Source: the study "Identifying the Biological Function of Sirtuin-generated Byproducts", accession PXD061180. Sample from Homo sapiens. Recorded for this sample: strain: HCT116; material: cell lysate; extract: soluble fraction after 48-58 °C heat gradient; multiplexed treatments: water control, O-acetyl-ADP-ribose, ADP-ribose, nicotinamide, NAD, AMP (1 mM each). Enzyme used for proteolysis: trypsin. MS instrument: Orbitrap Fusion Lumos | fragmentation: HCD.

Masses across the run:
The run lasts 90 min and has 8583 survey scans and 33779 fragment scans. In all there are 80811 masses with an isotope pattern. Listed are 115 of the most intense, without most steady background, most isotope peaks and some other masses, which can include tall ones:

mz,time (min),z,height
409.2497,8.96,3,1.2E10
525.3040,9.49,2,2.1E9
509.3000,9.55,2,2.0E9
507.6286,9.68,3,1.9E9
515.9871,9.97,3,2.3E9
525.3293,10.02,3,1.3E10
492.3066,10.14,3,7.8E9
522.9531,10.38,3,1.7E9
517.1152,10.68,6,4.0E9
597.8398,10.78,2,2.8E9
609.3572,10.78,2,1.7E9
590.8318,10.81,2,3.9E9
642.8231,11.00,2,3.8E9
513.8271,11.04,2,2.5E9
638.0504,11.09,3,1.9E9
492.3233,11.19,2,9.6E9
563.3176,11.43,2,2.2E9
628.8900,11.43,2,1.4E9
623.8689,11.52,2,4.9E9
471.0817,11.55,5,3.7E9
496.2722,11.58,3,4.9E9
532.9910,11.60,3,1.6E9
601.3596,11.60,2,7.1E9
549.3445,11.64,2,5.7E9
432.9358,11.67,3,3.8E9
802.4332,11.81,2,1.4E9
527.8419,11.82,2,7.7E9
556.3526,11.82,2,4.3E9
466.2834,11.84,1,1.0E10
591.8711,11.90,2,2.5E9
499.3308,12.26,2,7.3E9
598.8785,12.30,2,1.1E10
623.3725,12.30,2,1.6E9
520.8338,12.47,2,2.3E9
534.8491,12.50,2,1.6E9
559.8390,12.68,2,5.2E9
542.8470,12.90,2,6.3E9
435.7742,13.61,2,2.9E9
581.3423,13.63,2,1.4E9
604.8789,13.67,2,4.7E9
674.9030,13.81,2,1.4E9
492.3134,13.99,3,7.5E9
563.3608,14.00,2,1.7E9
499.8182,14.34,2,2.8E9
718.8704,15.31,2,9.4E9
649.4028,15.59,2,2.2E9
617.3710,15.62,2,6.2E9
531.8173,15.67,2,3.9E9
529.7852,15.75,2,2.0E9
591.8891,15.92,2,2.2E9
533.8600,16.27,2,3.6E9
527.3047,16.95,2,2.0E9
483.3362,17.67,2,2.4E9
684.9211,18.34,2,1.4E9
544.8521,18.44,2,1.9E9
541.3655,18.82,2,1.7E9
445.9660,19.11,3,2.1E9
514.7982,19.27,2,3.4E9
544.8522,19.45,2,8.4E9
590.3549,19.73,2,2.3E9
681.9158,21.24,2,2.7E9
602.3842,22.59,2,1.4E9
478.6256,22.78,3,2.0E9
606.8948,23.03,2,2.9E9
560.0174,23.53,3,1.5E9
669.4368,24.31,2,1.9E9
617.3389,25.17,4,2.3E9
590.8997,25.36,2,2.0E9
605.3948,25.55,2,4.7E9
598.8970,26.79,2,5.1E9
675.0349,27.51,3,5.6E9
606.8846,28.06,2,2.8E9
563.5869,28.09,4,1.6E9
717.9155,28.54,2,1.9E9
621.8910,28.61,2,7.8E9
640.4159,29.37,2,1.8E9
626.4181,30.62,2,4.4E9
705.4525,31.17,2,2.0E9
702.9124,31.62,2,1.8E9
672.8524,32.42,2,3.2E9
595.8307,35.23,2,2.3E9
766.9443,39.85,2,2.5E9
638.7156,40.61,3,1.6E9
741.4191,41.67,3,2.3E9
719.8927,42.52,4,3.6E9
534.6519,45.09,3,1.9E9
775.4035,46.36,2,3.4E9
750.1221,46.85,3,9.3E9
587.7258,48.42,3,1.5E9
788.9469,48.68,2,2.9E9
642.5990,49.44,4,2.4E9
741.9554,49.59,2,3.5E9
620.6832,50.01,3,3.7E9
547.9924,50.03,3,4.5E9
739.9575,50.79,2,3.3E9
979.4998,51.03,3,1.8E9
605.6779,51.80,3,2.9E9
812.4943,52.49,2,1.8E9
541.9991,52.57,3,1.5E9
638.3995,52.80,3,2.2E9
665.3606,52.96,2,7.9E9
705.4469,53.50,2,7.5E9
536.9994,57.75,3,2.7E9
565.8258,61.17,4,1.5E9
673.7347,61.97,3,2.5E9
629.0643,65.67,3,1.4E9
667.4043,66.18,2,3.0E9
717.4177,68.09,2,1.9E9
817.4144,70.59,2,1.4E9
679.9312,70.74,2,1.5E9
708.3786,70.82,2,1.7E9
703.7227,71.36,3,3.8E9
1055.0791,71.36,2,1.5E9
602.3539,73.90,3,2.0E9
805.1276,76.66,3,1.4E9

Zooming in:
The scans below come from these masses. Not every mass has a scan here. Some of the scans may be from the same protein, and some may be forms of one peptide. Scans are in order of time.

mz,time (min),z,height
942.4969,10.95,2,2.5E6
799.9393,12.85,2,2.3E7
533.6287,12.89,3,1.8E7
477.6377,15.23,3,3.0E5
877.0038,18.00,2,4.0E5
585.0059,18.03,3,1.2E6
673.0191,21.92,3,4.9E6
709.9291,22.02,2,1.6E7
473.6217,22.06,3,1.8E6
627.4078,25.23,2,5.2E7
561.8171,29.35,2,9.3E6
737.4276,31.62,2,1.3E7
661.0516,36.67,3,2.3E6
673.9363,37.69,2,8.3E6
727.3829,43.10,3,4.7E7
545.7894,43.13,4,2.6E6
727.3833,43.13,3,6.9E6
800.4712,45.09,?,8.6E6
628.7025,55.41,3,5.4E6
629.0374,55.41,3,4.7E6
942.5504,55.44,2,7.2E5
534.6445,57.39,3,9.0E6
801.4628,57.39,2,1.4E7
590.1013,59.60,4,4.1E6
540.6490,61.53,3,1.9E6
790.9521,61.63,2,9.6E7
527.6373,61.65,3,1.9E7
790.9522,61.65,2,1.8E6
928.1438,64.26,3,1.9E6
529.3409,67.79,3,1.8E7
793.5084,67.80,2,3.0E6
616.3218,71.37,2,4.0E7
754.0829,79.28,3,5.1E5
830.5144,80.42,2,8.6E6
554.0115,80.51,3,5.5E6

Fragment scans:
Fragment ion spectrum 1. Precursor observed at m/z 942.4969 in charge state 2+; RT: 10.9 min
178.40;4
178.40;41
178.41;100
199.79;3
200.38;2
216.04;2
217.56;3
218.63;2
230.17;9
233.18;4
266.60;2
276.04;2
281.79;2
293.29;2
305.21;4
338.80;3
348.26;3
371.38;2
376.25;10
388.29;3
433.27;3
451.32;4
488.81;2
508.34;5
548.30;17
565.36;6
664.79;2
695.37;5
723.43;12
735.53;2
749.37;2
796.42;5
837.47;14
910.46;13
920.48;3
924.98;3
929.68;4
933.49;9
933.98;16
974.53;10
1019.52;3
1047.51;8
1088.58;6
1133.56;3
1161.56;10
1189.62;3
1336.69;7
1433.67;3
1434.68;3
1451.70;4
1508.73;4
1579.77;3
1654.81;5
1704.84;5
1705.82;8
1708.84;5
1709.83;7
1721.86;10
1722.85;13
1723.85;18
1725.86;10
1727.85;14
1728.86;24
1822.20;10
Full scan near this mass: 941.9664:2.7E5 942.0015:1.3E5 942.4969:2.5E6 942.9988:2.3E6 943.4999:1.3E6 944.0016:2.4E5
Fragment assignments:
  451.32 y1
  508.34 y2
  565.36 y3
  723.43 y5
  837.47 y6
  974.53 y7
  1088.58 y8
  1189.62 y9
  1336.69 y10
  1508.73 y12
  376.25 b1
  433.27 b2
  548.30 b3
  695.37 b4
  796.42 b5
  910.46 b6
  1047.51 b7
  1161.56 b8
  1433.67 b12
  1434.68 y11-17
  348.26 a1
  1019.52 a7
  1133.56 a8
  933.49 p-18^2
  933.98 p-17^2
  305.21 cleaved tag
First choice: [+304.2071]-AGDFTNHNGTGGK[+304.2071]
Reliability: 99%

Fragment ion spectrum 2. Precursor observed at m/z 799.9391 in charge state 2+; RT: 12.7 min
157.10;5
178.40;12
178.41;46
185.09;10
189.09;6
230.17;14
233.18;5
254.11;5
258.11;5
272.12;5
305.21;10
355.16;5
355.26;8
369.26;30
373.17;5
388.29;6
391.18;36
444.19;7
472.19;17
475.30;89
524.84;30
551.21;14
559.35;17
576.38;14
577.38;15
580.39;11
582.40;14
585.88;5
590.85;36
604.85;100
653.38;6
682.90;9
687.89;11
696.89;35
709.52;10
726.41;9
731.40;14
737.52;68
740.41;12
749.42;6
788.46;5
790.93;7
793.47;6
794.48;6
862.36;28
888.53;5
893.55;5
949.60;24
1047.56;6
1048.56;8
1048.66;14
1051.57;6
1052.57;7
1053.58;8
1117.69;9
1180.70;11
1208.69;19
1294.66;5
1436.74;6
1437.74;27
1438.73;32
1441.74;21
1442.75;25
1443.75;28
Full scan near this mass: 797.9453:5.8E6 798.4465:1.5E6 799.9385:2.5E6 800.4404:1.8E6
Fragment assignments:
  391.18 y4
  551.21 y5
  862.36 y8
  737.52 b1
  949.60 b3
  1048.66 b4
  524.84 b4^2
  1208.69 b5
  604.85 b5^2
  653.38 b6^2
  696.89 b7^2
  740.41 b8^2
  189.09 y2-18
  373.17 y4-18
  687.89 b7-18^2
  731.40 b8-18^2
  709.52 a1
  1180.70 a5
  790.93 p-18^2
  157.10 int PS-28
  185.09 int PS
  254.11 int PSS-18
  272.12 int PSS
  444.19 int VC[+57.0215]PS
  472.19 int PDVC[+57.0215]
  305.21 cleaved tag
First choice: [+304.2071]-K[+304.2071]PDVC[+57.0215]PSST
Reliability: 99%

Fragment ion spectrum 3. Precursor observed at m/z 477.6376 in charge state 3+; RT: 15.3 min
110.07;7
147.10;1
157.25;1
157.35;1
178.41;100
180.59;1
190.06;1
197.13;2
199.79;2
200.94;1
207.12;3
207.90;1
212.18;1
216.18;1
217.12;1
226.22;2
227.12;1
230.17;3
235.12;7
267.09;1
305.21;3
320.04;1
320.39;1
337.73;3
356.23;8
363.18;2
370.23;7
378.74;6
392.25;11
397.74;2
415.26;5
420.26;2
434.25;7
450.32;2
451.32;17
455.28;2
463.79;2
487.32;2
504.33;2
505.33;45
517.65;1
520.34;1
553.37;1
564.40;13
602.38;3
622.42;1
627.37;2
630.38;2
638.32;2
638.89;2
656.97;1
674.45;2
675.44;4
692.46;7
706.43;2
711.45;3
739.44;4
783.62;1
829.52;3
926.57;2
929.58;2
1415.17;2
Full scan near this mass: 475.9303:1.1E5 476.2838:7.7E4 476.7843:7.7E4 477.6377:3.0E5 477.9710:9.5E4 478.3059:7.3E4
Fragment assignments:
  451.32 y1
  564.40 y2
  692.46 y3
  829.52 y4
  415.26 y4^2
  926.57 y5
  463.79 y5^2
  520.34 y6^2
  392.25 b1
  505.33 b2
  602.38 b3
  739.44 b4
  370.23 b4^2
  434.25 b5^2
  674.45 y3-18
  675.44 y3-17
  455.28 y5-17^2
  487.32 b2-18
  711.45 a4
  207.12 int PH-28
  235.12 int PH
  363.18 int PHQ
  110.07 Imm-H
  305.21 cleaved tag
First choice: [+304.2071]-SLPHQIK[+304.2071]
Reliability: 99%

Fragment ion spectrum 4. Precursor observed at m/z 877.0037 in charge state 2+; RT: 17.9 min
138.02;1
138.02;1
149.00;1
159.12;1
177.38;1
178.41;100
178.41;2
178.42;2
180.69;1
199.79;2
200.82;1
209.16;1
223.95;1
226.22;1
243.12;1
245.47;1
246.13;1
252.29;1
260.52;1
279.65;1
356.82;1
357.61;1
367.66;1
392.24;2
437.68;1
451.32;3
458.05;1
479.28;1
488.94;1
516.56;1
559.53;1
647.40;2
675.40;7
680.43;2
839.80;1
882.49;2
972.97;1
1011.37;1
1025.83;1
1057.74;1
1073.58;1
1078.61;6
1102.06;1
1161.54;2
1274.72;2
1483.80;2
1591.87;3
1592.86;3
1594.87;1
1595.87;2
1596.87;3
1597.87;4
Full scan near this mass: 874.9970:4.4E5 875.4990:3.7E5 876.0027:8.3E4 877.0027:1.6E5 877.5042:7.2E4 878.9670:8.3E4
Fragment assignments:
  451.32 y1
  680.43 y3
  882.49 y5
  1078.61 y7
  1274.72 y9
  392.24 b1
  479.28 b2
  675.40 b4
  1073.58 b8
  647.40 a4
First choice: [+304.2071]-SSPVPVSDTQK[+304.2071]
Reliability: 90%

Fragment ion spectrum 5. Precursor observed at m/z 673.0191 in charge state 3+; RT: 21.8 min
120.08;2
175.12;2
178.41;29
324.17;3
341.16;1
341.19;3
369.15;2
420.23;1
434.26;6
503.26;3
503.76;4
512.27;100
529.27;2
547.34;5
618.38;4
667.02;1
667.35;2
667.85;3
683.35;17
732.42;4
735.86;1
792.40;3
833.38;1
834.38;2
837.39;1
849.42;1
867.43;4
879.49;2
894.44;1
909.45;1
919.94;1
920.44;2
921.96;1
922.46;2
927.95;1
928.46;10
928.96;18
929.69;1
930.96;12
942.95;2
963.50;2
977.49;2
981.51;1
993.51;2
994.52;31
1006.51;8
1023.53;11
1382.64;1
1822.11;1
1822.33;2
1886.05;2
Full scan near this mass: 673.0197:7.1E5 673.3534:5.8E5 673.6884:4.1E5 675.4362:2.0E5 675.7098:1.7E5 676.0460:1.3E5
Fragment assignments:
  175.12 y1
  529.27 y5
  683.35 y7
  420.23 y8^2
  1023.53 y10
  512.27 y10^2
  735.86 y14^2
  792.40 y15^2
  434.26 b1
  547.34 b2
  618.38 b3
  732.42 b4
  879.49 b5
  994.52 b6
  667.85 b9^2
  921.96 b15^2
  909.45 y9-17
  1006.51 y10-17
  503.26 y10-18^2
  503.76 y10-17^2
  1382.64 y13-17
  977.49 b6-17
  667.02 p-18^3
  341.19 int PSR
  120.08 Imm-F
  667.35 p-18^3 M+1
  922.46 b15^2 M+1
First choice: [+304.2071]-ELANFDPSRPGP[+15.9949]PSGR
Reliability: 30%
Next best: [+304.2071]-ELANFDPSRPGPP[+15.9949]SGR (30%); [+304.2071]-ELANFDPSRP[+15.9949]GPPSGR (15%)
Positional isomers that this scan does not fully resolve.

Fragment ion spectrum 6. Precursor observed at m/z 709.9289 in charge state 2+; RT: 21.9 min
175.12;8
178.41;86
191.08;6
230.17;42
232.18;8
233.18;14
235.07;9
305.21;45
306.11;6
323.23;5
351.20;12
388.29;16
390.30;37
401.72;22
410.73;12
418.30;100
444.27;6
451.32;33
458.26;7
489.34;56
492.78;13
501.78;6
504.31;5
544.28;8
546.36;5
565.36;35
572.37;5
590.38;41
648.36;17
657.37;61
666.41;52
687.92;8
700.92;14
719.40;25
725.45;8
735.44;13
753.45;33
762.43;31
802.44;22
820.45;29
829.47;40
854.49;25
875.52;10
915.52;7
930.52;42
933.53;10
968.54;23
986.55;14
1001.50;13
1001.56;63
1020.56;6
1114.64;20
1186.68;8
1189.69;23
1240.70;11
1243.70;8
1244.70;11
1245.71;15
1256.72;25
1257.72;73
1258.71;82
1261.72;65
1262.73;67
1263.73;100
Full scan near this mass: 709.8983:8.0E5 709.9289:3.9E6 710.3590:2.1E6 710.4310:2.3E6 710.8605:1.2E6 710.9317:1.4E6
Fragment assignments:
  451.32 y1
  565.36 y2
  666.41 y3
  829.47 y4
  930.52 y5
  1001.56 y6
  418.30 b1
  489.34 b2
  590.38 b3
  753.45 b4
  854.49 b5
  968.54 b6
  572.37 b3-18
  735.44 b4-18
  390.30 a1
  725.45 a4
  700.92 p-18^2
  305.21 cleaved tag
First choice: [+304.2071]-LATYTNK[+304.2071]
Reliability: 99%

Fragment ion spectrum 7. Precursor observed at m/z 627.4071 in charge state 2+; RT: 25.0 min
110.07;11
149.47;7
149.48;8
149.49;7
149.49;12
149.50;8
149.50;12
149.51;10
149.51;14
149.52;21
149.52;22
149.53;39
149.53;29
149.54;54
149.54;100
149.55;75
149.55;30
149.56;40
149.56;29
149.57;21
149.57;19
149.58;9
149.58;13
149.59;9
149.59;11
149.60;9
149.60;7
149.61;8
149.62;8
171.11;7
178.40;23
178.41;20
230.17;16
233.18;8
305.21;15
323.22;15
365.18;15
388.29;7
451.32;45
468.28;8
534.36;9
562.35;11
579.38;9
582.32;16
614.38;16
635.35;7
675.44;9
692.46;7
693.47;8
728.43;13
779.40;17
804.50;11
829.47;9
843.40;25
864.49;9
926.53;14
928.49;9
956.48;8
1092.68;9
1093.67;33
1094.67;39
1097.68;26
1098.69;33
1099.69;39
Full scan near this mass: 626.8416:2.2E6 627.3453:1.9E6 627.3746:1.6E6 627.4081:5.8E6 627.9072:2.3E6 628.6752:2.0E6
Fragment assignments: none
First choice: unidentified

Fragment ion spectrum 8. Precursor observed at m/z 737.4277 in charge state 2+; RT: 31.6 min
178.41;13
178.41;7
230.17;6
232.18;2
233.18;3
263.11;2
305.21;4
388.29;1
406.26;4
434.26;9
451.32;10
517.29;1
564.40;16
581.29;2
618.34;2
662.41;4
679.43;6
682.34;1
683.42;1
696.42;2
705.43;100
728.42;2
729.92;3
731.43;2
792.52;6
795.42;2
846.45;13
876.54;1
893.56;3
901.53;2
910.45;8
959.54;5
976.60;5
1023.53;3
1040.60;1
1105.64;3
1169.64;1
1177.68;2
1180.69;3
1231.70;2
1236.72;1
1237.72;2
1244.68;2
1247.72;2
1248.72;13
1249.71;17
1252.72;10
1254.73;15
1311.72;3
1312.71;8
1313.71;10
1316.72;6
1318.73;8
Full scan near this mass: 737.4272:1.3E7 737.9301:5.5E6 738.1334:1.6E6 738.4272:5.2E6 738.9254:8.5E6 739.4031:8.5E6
Fragment assignments:
  451.32 y1
  564.40 y2
  679.43 y3
  792.52 y4
  893.56 y5
  1040.60 y6
  434.26 b1
  581.29 b2
  682.34 b3
  795.42 b4
  910.45 b5
  1023.53 b6
  662.41 y3-17
  876.54 y5-17
  976.60 y6-64
  517.29 b2-64
  618.34 b3-64
  731.43 b4-64
  846.45 b5-64
  959.54 b6-64
  406.26 a1
  705.43 p-64^2
  728.42 p-18^2
  305.21 cleaved tag
First choice: [+304.2071]-EM[+15.9949]TLDLK[+304.2071]
Reliability: 99%

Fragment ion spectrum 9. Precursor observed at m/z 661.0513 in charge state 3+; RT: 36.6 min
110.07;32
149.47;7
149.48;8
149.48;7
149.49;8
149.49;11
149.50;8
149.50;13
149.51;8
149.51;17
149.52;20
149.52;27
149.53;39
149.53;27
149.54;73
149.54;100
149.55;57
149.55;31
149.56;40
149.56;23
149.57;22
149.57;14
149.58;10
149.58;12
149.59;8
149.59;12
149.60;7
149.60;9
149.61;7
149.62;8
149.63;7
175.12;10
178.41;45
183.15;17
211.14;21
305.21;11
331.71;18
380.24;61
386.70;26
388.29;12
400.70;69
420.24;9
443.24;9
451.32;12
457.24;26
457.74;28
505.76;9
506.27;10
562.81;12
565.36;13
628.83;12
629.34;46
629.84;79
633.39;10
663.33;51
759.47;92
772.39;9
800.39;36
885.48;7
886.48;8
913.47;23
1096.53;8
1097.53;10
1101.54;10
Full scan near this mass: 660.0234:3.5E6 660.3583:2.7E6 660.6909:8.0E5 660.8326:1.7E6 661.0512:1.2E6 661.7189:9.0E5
Fragment assignments:
  451.32 y1
  565.36 y2
  331.71 y3^2
  759.47 y4
  380.24 y4^2
  420.24 b1
  663.33 b3
  800.39 b4
  400.70 b4^2
  913.47 b5
  457.24 b5^2
  505.76 b6^2
  772.39 a4
  885.48 a5
  110.07 Imm-H
  305.21 cleaved tag
  457.74 b5^2 M+1
  506.27 b6^2 M+1
First choice: [+304.2071]-DENHLPLVPPNK[+304.2071]
Reliability: 99%

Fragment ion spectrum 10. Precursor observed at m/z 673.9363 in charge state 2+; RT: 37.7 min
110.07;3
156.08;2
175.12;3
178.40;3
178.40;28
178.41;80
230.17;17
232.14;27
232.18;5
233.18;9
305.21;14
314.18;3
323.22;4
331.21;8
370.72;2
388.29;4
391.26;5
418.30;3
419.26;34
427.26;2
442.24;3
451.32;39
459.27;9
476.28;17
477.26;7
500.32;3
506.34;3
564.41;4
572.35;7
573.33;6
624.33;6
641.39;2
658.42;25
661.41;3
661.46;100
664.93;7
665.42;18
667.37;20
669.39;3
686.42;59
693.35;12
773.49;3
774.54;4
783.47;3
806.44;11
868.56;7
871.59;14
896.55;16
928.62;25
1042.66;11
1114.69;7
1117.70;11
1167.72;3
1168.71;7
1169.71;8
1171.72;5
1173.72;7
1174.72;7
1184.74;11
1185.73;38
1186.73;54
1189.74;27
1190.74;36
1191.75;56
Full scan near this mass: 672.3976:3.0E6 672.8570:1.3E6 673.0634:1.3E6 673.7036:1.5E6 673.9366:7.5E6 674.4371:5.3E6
Fragment assignments:
  451.32 y1
  564.41 y2
  661.46 y3
  774.54 y4
  871.59 y5
  928.62 y6
  419.26 b1
  476.28 b2
  573.33 b3
  686.42 b4
  783.47 b5
  896.55 b6
  669.39 b4-17
  391.26 a1
  658.42 a4
  868.56 a6
  664.93 p-18^2
  665.42 p-17^2
  305.21 cleaved tag
First choice: [+304.2071]-NGPLPLK[+304.2071]
Reliability: 99%

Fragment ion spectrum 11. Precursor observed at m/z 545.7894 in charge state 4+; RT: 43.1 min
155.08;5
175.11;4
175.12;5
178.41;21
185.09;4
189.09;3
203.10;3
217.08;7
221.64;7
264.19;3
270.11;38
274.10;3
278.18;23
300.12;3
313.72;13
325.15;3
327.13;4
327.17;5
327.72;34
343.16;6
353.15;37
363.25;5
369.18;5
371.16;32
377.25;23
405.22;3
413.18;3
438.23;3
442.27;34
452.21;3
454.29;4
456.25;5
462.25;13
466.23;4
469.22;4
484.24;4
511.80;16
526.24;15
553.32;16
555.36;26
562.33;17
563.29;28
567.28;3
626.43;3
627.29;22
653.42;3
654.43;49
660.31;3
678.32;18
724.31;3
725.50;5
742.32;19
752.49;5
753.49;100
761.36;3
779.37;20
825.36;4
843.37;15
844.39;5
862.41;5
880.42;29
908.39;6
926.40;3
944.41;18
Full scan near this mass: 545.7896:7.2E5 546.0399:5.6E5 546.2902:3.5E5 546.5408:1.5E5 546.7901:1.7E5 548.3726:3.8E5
Fragment assignments:
  175.12 y1
  469.22 y3
  526.24 y4
  627.29 y5
  742.32 y6
  843.37 y7
  944.41 y8
  442.27 b1
  221.64 b1^2
  555.36 b2
  278.18 b2^2
  654.43 b3
  327.72 b3^2
  753.49 b4
  377.25 b4^2
  454.29 b6^2
  511.80 b7^2
  562.33 b8^2
  405.22 y3-64
  462.25 y4-64
  563.29 y5-64
  678.32 y6-64
  724.31 y6-18
  779.37 y7-64
  825.36 y7-18
  413.18 y7-18^2
  880.42 y8-64
  926.40 y8-18
  553.32 b8-18^2
  626.43 a3
  725.50 a4
  155.08 int PG
  175.11 int TT-28
  185.09 int TT-18
  189.09 int DT-28
  203.10 int TT
  217.08 int DT
  270.11 int PGD
  274.10 int GDT
  369.18 int VPGD
  371.16 int PGDT
  484.24 int PGDTI
First choice: [+304.2071]-HLVVPGDTITTDTGFM[+15.9949]R
Reliability: 99%

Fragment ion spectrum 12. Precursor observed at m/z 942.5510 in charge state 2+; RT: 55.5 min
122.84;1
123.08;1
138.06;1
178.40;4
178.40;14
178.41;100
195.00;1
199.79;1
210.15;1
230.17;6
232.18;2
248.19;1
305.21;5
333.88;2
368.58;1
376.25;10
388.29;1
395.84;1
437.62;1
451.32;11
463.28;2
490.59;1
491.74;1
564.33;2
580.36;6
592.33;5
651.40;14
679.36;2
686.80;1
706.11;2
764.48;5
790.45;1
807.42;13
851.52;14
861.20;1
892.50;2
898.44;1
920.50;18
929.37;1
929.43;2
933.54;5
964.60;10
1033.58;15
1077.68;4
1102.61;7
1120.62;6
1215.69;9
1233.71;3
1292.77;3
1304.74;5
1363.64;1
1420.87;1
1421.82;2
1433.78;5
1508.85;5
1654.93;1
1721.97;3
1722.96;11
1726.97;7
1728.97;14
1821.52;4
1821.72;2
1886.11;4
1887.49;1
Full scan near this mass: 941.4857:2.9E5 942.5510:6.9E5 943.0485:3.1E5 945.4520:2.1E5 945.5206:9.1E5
Fragment assignments:
  451.32 y1
  580.36 y2
  651.40 y3
  764.48 y4
  851.52 y5
  964.60 y6
  1077.68 y7
  1292.77 y9
  1421.82 y10
  1508.85 y11
  376.25 b1
  463.28 b2
  592.33 b3
  679.36 b4
  807.42 b5
  920.50 b6
  1033.58 b7
  1120.62 b8
  1233.71 b9
  1304.74 b10
  1433.78 b11
  1102.61 b8-18
  1215.69 b9-18
  564.33 a3
  892.50 a6
  933.54 p-18^2
  305.21 cleaved tag
First choice: [+304.2071]-ASESQILSIAEK[+304.2071]
Reliability: 99%

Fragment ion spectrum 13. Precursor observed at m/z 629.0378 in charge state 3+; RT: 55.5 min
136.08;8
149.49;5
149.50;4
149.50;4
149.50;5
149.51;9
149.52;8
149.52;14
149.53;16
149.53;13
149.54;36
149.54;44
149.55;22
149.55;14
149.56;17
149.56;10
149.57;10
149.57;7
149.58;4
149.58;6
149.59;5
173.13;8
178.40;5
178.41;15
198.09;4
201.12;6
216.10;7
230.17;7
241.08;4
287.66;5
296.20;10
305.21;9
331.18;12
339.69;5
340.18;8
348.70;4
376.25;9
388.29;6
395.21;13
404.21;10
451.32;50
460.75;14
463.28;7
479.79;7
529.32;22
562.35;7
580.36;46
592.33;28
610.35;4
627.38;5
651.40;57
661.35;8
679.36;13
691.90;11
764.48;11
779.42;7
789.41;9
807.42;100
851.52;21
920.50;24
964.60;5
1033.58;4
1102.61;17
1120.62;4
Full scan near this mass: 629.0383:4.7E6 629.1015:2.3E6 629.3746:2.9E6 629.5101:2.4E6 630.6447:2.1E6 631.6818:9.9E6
Fragment assignments:
  451.32 y1
  580.36 y2
  651.40 y3
  764.48 y4
  851.52 y5
  964.60 y6
  376.25 b1
  463.28 b2
  592.33 b3
  679.36 b4
  807.42 b5
  920.50 b6
  1033.58 b7
  1120.62 b8
  562.35 y2-18
  661.35 b4-18
  789.41 b5-18
  1102.61 b8-18
  779.42 a5
  173.13 int LS-28
  198.09 int SQ-18
  201.12 int LS
  216.10 int SQ
  305.21 cleaved tag
First choice: [+304.2071]-ASESQILSIAEK[+304.2071] as its M+1 isotope
Reliability: 99%

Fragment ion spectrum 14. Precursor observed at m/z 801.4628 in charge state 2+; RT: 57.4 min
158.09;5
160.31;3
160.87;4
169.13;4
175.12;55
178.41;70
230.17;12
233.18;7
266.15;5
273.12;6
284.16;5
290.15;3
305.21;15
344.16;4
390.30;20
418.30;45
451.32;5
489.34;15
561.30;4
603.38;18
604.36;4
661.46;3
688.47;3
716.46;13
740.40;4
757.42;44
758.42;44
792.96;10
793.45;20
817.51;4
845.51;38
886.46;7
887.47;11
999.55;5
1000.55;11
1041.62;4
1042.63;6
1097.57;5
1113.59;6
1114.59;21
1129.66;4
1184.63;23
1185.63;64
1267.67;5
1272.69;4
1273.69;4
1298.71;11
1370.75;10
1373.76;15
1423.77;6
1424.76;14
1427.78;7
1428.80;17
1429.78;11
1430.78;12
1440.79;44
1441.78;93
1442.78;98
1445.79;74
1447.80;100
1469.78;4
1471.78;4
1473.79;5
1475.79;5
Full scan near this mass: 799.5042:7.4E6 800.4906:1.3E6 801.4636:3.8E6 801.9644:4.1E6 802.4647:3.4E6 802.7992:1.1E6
Fragment assignments:
  175.12 y1
  290.15 y2
  561.30 y5
  757.42 y7
  886.46 y8
  999.55 y9
  1113.59 y10
  1184.63 y11
  418.30 b1
  489.34 b2
  603.38 b3
  716.46 b4
  845.51 b5
  1041.62 b7
  158.09 y1-17
  273.12 y2-17
  344.16 y3-17
  740.40 y7-17
  390.30 a1
  688.47 a4
  817.51 a5
  266.15 int PVS-18
  284.16 int PVS
  305.21 cleaved tag
First choice: [+304.2071]-IANLEPVSLADR
Reliability: 99%

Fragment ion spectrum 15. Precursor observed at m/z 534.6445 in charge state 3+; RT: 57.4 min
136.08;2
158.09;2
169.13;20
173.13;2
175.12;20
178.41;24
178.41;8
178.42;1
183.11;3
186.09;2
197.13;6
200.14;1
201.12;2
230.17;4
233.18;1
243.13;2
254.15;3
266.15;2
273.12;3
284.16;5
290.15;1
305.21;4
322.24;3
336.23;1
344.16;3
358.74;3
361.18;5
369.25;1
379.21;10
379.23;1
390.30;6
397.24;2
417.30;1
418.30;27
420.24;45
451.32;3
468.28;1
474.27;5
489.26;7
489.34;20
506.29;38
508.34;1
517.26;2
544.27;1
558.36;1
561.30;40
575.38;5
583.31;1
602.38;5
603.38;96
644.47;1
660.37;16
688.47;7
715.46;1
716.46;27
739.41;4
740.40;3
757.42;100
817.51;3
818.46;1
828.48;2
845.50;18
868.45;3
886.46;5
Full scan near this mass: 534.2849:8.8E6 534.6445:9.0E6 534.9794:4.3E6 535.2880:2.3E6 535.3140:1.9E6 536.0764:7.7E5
The same neutral mass as scan 14, in a different charge state and at about the same time. Recurring here: scan 14's b3, b4, b5, y1, y2, y5, y7 and y8.
Fragment assignments:
  175.12 y1
  290.15 y2
  361.18 y3
  474.27 y4
  561.30 y5
  660.37 y6
  757.42 y7
  379.21 y7^2
  886.46 y8
  418.30 b1
  489.34 b2
  603.38 b3
  716.46 b4
  845.50 b5
  158.09 y1-17
  273.12 y2-17
  344.16 y3-17
  544.27 y5-17
  739.41 y7-18
  740.40 y7-17
  868.45 y8-18
  828.48 b5-17
  390.30 a1
  575.38 a3
  688.47 a4
  817.51 a5
  169.13 int PV-28
  173.13 int SL-28
  183.11 int SL-18
  186.09 int AN
  197.13 int PV
  201.12 int SL
  243.13 int LE
  266.15 int PVS-18
  284.16 int PVS
  397.24 int PVSL
  468.28 int PVSLA
  583.31 int PVSLAD
  305.21 cleaved tag
First choice: [+304.2071]-IANLEPVSLADR
Reliability: 99%

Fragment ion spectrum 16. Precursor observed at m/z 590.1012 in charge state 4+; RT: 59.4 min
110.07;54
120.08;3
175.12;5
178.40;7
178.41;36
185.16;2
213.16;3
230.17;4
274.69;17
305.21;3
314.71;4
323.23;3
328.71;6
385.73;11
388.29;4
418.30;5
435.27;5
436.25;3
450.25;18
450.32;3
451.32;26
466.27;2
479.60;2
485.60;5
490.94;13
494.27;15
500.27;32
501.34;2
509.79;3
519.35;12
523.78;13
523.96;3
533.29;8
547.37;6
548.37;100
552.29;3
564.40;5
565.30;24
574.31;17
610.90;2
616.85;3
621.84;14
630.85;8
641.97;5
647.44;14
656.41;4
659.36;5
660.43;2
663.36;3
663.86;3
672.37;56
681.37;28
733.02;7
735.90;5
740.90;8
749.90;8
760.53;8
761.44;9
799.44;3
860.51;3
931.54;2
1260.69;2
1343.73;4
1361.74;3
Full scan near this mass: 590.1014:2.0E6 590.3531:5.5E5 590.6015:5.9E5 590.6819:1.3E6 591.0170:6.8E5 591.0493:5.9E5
Fragment assignments:
  451.32 y1
  548.37 y2
  274.69 y2^2
  647.44 y3
  760.53 y4
  418.30 b1
  519.35 b2
  656.41 b3
  328.71 b3^2
  385.73 b4^2
  450.25 b5^2
  523.78 b6^2
  574.31 b7^2
  1260.69 b8
  630.85 b8^2
  1361.74 b9
  681.37 b9^2
  749.90 b10^2
  500.27 b10^3
  799.44 b11^2
  533.29 b11^3
  501.34 b2-18
  565.30 b7-18^2
  621.84 b8-18^2
  1343.73 b9-18
  672.37 b9-18^2
  740.90 b10-18^2
  185.16 int VI-28
  213.16 int VI
  110.07 Imm-H
  120.08 Imm-F
  305.21 cleaved tag
First choice: [+304.2071]-LTHNEFTITHVIVPK[+304.2071]
Reliability: 99%

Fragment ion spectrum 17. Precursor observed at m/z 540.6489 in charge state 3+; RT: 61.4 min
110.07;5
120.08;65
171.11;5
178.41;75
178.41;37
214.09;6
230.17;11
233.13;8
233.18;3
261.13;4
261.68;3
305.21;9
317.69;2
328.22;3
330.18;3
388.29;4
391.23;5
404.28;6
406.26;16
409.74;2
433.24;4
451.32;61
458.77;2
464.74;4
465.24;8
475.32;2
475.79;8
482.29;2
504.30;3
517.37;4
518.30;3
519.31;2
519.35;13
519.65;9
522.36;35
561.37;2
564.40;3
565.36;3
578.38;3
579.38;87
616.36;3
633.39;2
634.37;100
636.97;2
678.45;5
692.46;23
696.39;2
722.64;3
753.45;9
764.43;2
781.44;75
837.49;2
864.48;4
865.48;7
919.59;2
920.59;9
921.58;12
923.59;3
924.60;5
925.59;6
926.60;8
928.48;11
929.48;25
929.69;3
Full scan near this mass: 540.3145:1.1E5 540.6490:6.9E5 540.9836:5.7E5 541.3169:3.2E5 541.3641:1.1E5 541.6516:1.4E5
Fragment assignments:
  451.32 y1
  522.36 y2
  261.68 y2^2
  579.38 y3
  692.46 y4
  406.26 b1
  519.35 b2
  634.37 b3
  781.44 b4
  928.48 b5
  561.37 y3-18
  616.36 b3-18
  864.48 b5-64
  753.45 a4
  171.11 int LG
  233.13 int M[+15.9949]L-28
  261.13 int M[+15.9949]L
  120.08 Imm-F
  305.21 cleaved tag
First choice: [+304.2071]-TLDFM[+15.9949]LGAK[+304.2071]
Reliability: 99%

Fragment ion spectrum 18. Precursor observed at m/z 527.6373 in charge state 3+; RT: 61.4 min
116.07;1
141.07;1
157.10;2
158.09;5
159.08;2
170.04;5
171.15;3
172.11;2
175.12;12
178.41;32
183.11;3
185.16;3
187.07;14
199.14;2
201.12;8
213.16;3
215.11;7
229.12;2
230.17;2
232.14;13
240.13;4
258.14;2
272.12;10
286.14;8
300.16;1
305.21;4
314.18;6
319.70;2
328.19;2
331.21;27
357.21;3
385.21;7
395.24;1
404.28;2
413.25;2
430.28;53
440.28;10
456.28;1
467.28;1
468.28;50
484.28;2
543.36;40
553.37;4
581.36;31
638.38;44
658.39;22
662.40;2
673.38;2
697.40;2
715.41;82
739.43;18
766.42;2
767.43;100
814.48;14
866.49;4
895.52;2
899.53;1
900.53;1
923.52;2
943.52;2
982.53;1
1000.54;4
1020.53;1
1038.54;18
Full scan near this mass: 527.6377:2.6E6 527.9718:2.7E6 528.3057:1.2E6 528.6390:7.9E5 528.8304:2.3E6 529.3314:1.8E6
Fragment assignments:
  175.12 y1
  232.14 y2
  331.21 y3
  430.28 y4
  543.36 y5
  658.39 y6
  715.41 y7
  814.48 y8
  943.52 y9
  1000.54 y10
  468.28 b1
  581.36 b2
  638.38 b3
  767.43 b4
  866.49 b5
  923.52 b6
  1038.54 b7
  158.09 y1-17
  215.11 y2-17
  314.18 y3-17
  413.25 y4-17
  697.40 y7-18
  982.53 y10-18
  1020.53 b7-18
  440.28 a1
  553.37 a2
  739.43 a4
  895.52 a6
  157.10 int VG
  159.08 int GE-28
  171.15 int VV-28
  185.16 int IV-28
  187.07 int GE
  199.14 int VV
  201.12 int EV-28
  213.16 int IV
  229.12 int EV
  272.12 int VGD
  286.14 int GEV
  300.16 int IGE
  328.19 int DIV
  385.21 int VGDI
  305.21 cleaved tag
First choice: [+304.2071]-YIGEVGDIVVGR
Reliability: 99%

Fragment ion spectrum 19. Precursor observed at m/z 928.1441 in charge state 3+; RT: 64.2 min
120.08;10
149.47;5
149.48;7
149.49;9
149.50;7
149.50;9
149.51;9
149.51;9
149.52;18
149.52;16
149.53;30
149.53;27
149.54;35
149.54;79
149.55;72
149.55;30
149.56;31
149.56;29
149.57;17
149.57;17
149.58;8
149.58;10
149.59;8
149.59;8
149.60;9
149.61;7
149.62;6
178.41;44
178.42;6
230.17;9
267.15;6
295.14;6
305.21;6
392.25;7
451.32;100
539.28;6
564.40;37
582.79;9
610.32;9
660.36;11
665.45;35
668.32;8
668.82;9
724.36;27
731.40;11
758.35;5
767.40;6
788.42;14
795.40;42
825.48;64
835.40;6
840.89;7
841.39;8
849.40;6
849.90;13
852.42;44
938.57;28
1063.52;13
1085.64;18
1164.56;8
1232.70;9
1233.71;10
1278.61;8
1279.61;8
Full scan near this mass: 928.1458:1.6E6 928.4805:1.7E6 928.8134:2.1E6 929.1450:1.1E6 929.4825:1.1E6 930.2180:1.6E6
Fragment assignments:
  451.32 y1
  564.40 y2
  665.45 y3
  825.48 y4
  938.57 y5
  1085.64 y6
  1232.70 y7
  392.25 b1
  539.28 b2
  610.32 b3
  724.36 b4
  795.40 b5
  852.42 b6
  1063.52 b8
  1164.56 b9
  1278.61 b10
  660.36 b4-64
  731.40 b5-64
  788.42 b6-64
  835.40 b6-17
  767.40 a5
  120.08 Imm-F
  305.21 cleaved tag
  1233.71 y7 M+1
  1279.61 b10 M+1
First choice: [+304.2071]-SM[+15.9949]ANAGPNTNGSQFFIC[+57.0215]TIK[+304.2071]
Reliability: 99%

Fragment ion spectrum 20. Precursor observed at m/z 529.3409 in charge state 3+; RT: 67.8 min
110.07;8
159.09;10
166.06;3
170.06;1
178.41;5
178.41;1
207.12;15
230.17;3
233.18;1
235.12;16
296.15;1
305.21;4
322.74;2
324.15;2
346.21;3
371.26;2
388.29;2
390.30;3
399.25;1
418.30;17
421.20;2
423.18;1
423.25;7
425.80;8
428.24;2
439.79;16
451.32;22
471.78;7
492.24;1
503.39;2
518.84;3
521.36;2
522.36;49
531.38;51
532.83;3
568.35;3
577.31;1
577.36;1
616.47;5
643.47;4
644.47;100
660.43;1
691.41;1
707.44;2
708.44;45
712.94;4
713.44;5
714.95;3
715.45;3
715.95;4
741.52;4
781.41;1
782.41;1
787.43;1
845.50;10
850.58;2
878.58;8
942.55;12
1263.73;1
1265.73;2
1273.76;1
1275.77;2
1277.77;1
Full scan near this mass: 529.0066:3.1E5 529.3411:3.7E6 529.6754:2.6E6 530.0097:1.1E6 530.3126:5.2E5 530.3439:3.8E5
Fragment assignments:
  451.32 y1
  522.36 y2
  708.44 y3
  845.50 y4
  423.25 y4^2
  942.55 y5
  471.78 y5^2
  418.30 b1
  531.38 b2
  644.47 b3
  741.52 b4
  878.58 b5
  439.79 b5^2
  532.83 b6^2
  568.35 b7^2
  691.41 y3-17
  346.21 y3-17^2
  390.30 a1
  503.39 a2
  616.47 a3
  850.58 a5
  207.12 int PH-28
  235.12 int PH
  296.15 int HW-28
  324.15 int HW
  421.20 int PHW
  492.24 int PHWA
  110.07 Imm-H
  159.09 Imm-W
  305.21 cleaved tag
First choice: [+304.2071]-LLLPHWAK[+304.2071]
Reliability: 99%

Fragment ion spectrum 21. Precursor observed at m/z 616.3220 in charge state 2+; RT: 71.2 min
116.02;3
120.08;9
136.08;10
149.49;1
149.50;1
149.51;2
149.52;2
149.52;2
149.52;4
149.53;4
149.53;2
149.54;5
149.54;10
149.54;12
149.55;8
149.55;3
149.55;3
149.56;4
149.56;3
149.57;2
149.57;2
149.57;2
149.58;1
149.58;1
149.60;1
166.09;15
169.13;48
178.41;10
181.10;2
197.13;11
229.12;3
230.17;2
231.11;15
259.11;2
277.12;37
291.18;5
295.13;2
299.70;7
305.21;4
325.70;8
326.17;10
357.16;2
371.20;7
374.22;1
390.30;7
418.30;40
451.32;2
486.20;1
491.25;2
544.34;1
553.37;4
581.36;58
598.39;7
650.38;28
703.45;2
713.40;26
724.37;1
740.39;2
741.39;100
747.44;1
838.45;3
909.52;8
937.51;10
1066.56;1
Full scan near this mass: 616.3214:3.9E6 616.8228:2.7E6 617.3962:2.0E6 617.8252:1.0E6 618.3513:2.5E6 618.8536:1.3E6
Fragment assignments:
  166.09 y1
  295.13 y2
  491.25 y4
  418.30 b1
  581.36 b2
  741.39 b3
  838.45 b4
  937.51 b5
  1066.56 b6
  277.12 y2-18
  390.30 a1
  553.37 a2
  713.40 a3
  909.52 a5
  169.13 int PV-28
  197.13 int PV
  229.12 int VE
  326.17 int PVE
  357.16 int C[+57.0215]PV
  486.20 int C[+57.0215]PVE
  120.08 Imm-F
  136.08 Imm-Y
  305.21 cleaved tag
First choice: [+304.2071]-LYC[+57.0215]PVEF
Reliability: 98%

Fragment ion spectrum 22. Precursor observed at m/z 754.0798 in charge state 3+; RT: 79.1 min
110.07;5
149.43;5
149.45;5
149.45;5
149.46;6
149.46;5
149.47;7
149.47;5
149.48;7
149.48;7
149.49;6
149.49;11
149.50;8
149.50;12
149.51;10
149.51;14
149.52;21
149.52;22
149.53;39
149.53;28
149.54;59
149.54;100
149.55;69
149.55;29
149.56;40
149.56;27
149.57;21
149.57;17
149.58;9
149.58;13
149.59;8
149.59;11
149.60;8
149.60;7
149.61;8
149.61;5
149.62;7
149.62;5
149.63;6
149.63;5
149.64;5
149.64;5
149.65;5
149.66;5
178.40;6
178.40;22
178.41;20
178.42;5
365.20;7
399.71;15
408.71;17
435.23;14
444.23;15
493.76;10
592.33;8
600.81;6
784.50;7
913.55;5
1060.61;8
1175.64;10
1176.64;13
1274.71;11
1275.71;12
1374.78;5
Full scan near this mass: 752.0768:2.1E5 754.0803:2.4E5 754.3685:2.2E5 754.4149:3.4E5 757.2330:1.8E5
Fragment assignments:
  784.50 y7
  913.55 y8
  1060.61 y9
  1175.64 y10
  1274.71 y11
  592.33 b3
  365.20 b4^2
  408.71 b5^2
  444.23 b6^2
  493.76 b7^2
  600.81 b9^2
  399.71 b5-18^2
  435.23 b6-18^2
  110.07 Imm-H
  1176.64 y10 M+1
  1275.71 y11 M+1
First choice: [+304.2071]-GETHSAVVDFEALNVIVR
Reliability: 90%

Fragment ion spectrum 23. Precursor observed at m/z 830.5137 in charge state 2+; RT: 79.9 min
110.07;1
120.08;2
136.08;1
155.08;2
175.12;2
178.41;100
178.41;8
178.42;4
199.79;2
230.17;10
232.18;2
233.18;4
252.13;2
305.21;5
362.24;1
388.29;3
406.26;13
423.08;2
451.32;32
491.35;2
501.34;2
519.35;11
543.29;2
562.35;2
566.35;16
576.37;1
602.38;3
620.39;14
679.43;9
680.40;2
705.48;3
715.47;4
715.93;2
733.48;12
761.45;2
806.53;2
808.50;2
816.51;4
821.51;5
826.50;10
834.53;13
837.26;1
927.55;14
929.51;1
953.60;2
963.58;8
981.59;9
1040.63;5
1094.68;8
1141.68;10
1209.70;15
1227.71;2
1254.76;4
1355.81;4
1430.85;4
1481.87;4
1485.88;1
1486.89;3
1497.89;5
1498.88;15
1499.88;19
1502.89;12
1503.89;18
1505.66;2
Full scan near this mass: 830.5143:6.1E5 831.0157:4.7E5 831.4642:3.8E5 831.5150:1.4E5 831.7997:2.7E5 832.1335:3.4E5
Fragment assignments:
  451.32 y1
  927.55 y5
  1040.63 y6
  1141.68 y7
  1254.76 y8
  406.26 b1
  519.35 b2
  620.39 b3
  733.48 b4
  1209.70 b8
  562.35 y2-18
  501.34 b2-18
  602.38 b3-18
  715.47 b4-18
  491.35 a2
  705.48 a4
  821.51 p-18^2
  120.08 Imm-F
  305.21 cleaved tag
First choice: [+304.2071]-TLTLSLFEK[+304.2071]
Reliability: 98%

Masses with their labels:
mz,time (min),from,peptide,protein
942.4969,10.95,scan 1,[+304.2071]-AGDFTNHNGTGGK[+304.2071],PPIF
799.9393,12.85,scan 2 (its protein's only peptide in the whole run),[+304.2071]-K[+304.2071]PDVC[+57.0215]PSST,IFI30 (rests on one peptide)
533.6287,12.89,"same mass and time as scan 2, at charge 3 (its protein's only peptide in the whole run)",[+304.2071]-K[+304.2071]PDVC[+57.0215]PSST,IFI30 (rests on one peptide)
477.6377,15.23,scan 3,[+304.2071]-SLPHQIK[+304.2071],EXOSC2
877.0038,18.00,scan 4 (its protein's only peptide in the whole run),[+304.2071]-SSPVPVSDTQK[+304.2071],NOL8 (rests on one peptide)
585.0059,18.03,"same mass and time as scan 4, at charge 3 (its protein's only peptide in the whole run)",[+304.2071]-SSPVPVSDTQK[+304.2071],NOL8 (rests on one peptide)
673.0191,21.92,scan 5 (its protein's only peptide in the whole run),[+304.2071]-ELANFDPSRPGP[+15.9949]PSGR (only a guess),"LSR, if the peptide is right (rests on one peptide)"
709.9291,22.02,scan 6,[+304.2071]-LATYTNK[+304.2071],SMS
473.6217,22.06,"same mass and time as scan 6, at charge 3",[+304.2071]-LATYTNK[+304.2071],SMS
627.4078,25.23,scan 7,unknown,-
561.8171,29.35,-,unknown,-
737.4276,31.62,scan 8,[+304.2071]-EM[+15.9949]TLDLK[+304.2071],MIA3
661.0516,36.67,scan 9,[+304.2071]-DENHLPLVPPNK[+304.2071],SYNE2
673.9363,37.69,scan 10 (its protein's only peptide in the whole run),[+304.2071]-NGPLPLK[+304.2071],BMI1 (or a close relative) (rests on one peptide)
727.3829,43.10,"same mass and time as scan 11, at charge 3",[+304.2071]-HLVVPGDTITTDTGFM[+15.9949]R,EXOSC2
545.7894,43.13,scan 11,[+304.2071]-HLVVPGDTITTDTGFM[+15.9949]R,EXOSC2
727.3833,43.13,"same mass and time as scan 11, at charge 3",[+304.2071]-HLVVPGDTITTDTGFM[+15.9949]R,EXOSC2
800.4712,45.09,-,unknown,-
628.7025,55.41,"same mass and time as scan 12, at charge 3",[+304.2071]-ASESQILSIAEK[+304.2071],MIA3
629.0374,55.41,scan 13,[+304.2071]-ASESQILSIAEK[+304.2071] as its M+1 isotope,MIA3
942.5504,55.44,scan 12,[+304.2071]-ASESQILSIAEK[+304.2071],MIA3
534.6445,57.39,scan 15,[+304.2071]-IANLEPVSLADR,EXOSC2
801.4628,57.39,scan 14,[+304.2071]-IANLEPVSLADR,EXOSC2
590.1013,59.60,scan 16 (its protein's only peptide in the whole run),[+304.2071]-LTHNEFTITHVIVPK[+304.2071],STAMBPL1 (rests on one peptide)
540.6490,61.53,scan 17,[+304.2071]-TLDFM[+15.9949]LGAK[+304.2071],SMS
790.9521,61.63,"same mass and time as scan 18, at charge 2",[+304.2071]-YIGEVGDIVVGR,EXOSC2
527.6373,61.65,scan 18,[+304.2071]-YIGEVGDIVVGR,EXOSC2
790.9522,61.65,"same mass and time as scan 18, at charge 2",[+304.2071]-YIGEVGDIVVGR,EXOSC2
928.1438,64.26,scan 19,[+304.2071]-SM[+15.9949]ANAGPNTNGSQFFIC[+57.0215]TIK[+304.2071],PPIF
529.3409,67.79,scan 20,[+304.2071]-LLLPHWAK[+304.2071],GBA1
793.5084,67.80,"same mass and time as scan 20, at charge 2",[+304.2071]-LLLPHWAK[+304.2071],GBA1
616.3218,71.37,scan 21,[+304.2071]-LYC[+57.0215]PVEF,SMS
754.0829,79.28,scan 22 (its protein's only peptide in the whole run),[+304.2071]-GETHSAVVDFEALNVIVR,RIF1 (rests on one peptide)
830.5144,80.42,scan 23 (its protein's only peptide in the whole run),[+304.2071]-TLTLSLFEK[+304.2071],EVC2 (rests on one peptide)
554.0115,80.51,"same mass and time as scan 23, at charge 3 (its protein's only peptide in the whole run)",[+304.2071]-TLTLSLFEK[+304.2071],EVC2 (rests on one peptide)

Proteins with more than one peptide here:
- Scans 1 and 19: 2 peptides of Peptidyl-prolyl cis-trans isomerase F, mitochondrial (PPIF, P30405). These scans cover residues 106-118 and 141-160 of its 207 residues.
- Scans 3, 11, 14, 15 and 18: 4 peptides of Exosome complex component RRP4 (EXOSC2, Q13868). These scans cover residues 25-41, 76-87, 220-231 and 263-269 of its 293 residues.
- Scans 6, 17 and 21: 3 peptides of Spermine synthase (SMS, P52788). These scans cover residues 8-16, 48-54 and 335-341 of its 366 residues.
- Scans 8, 12 and 13: 2 peptides of Transport and Golgi organization protein 1 homolog (MIA3, Q5JRA6). These scans cover residues 270-276 and 981-992 of its 1907 residues.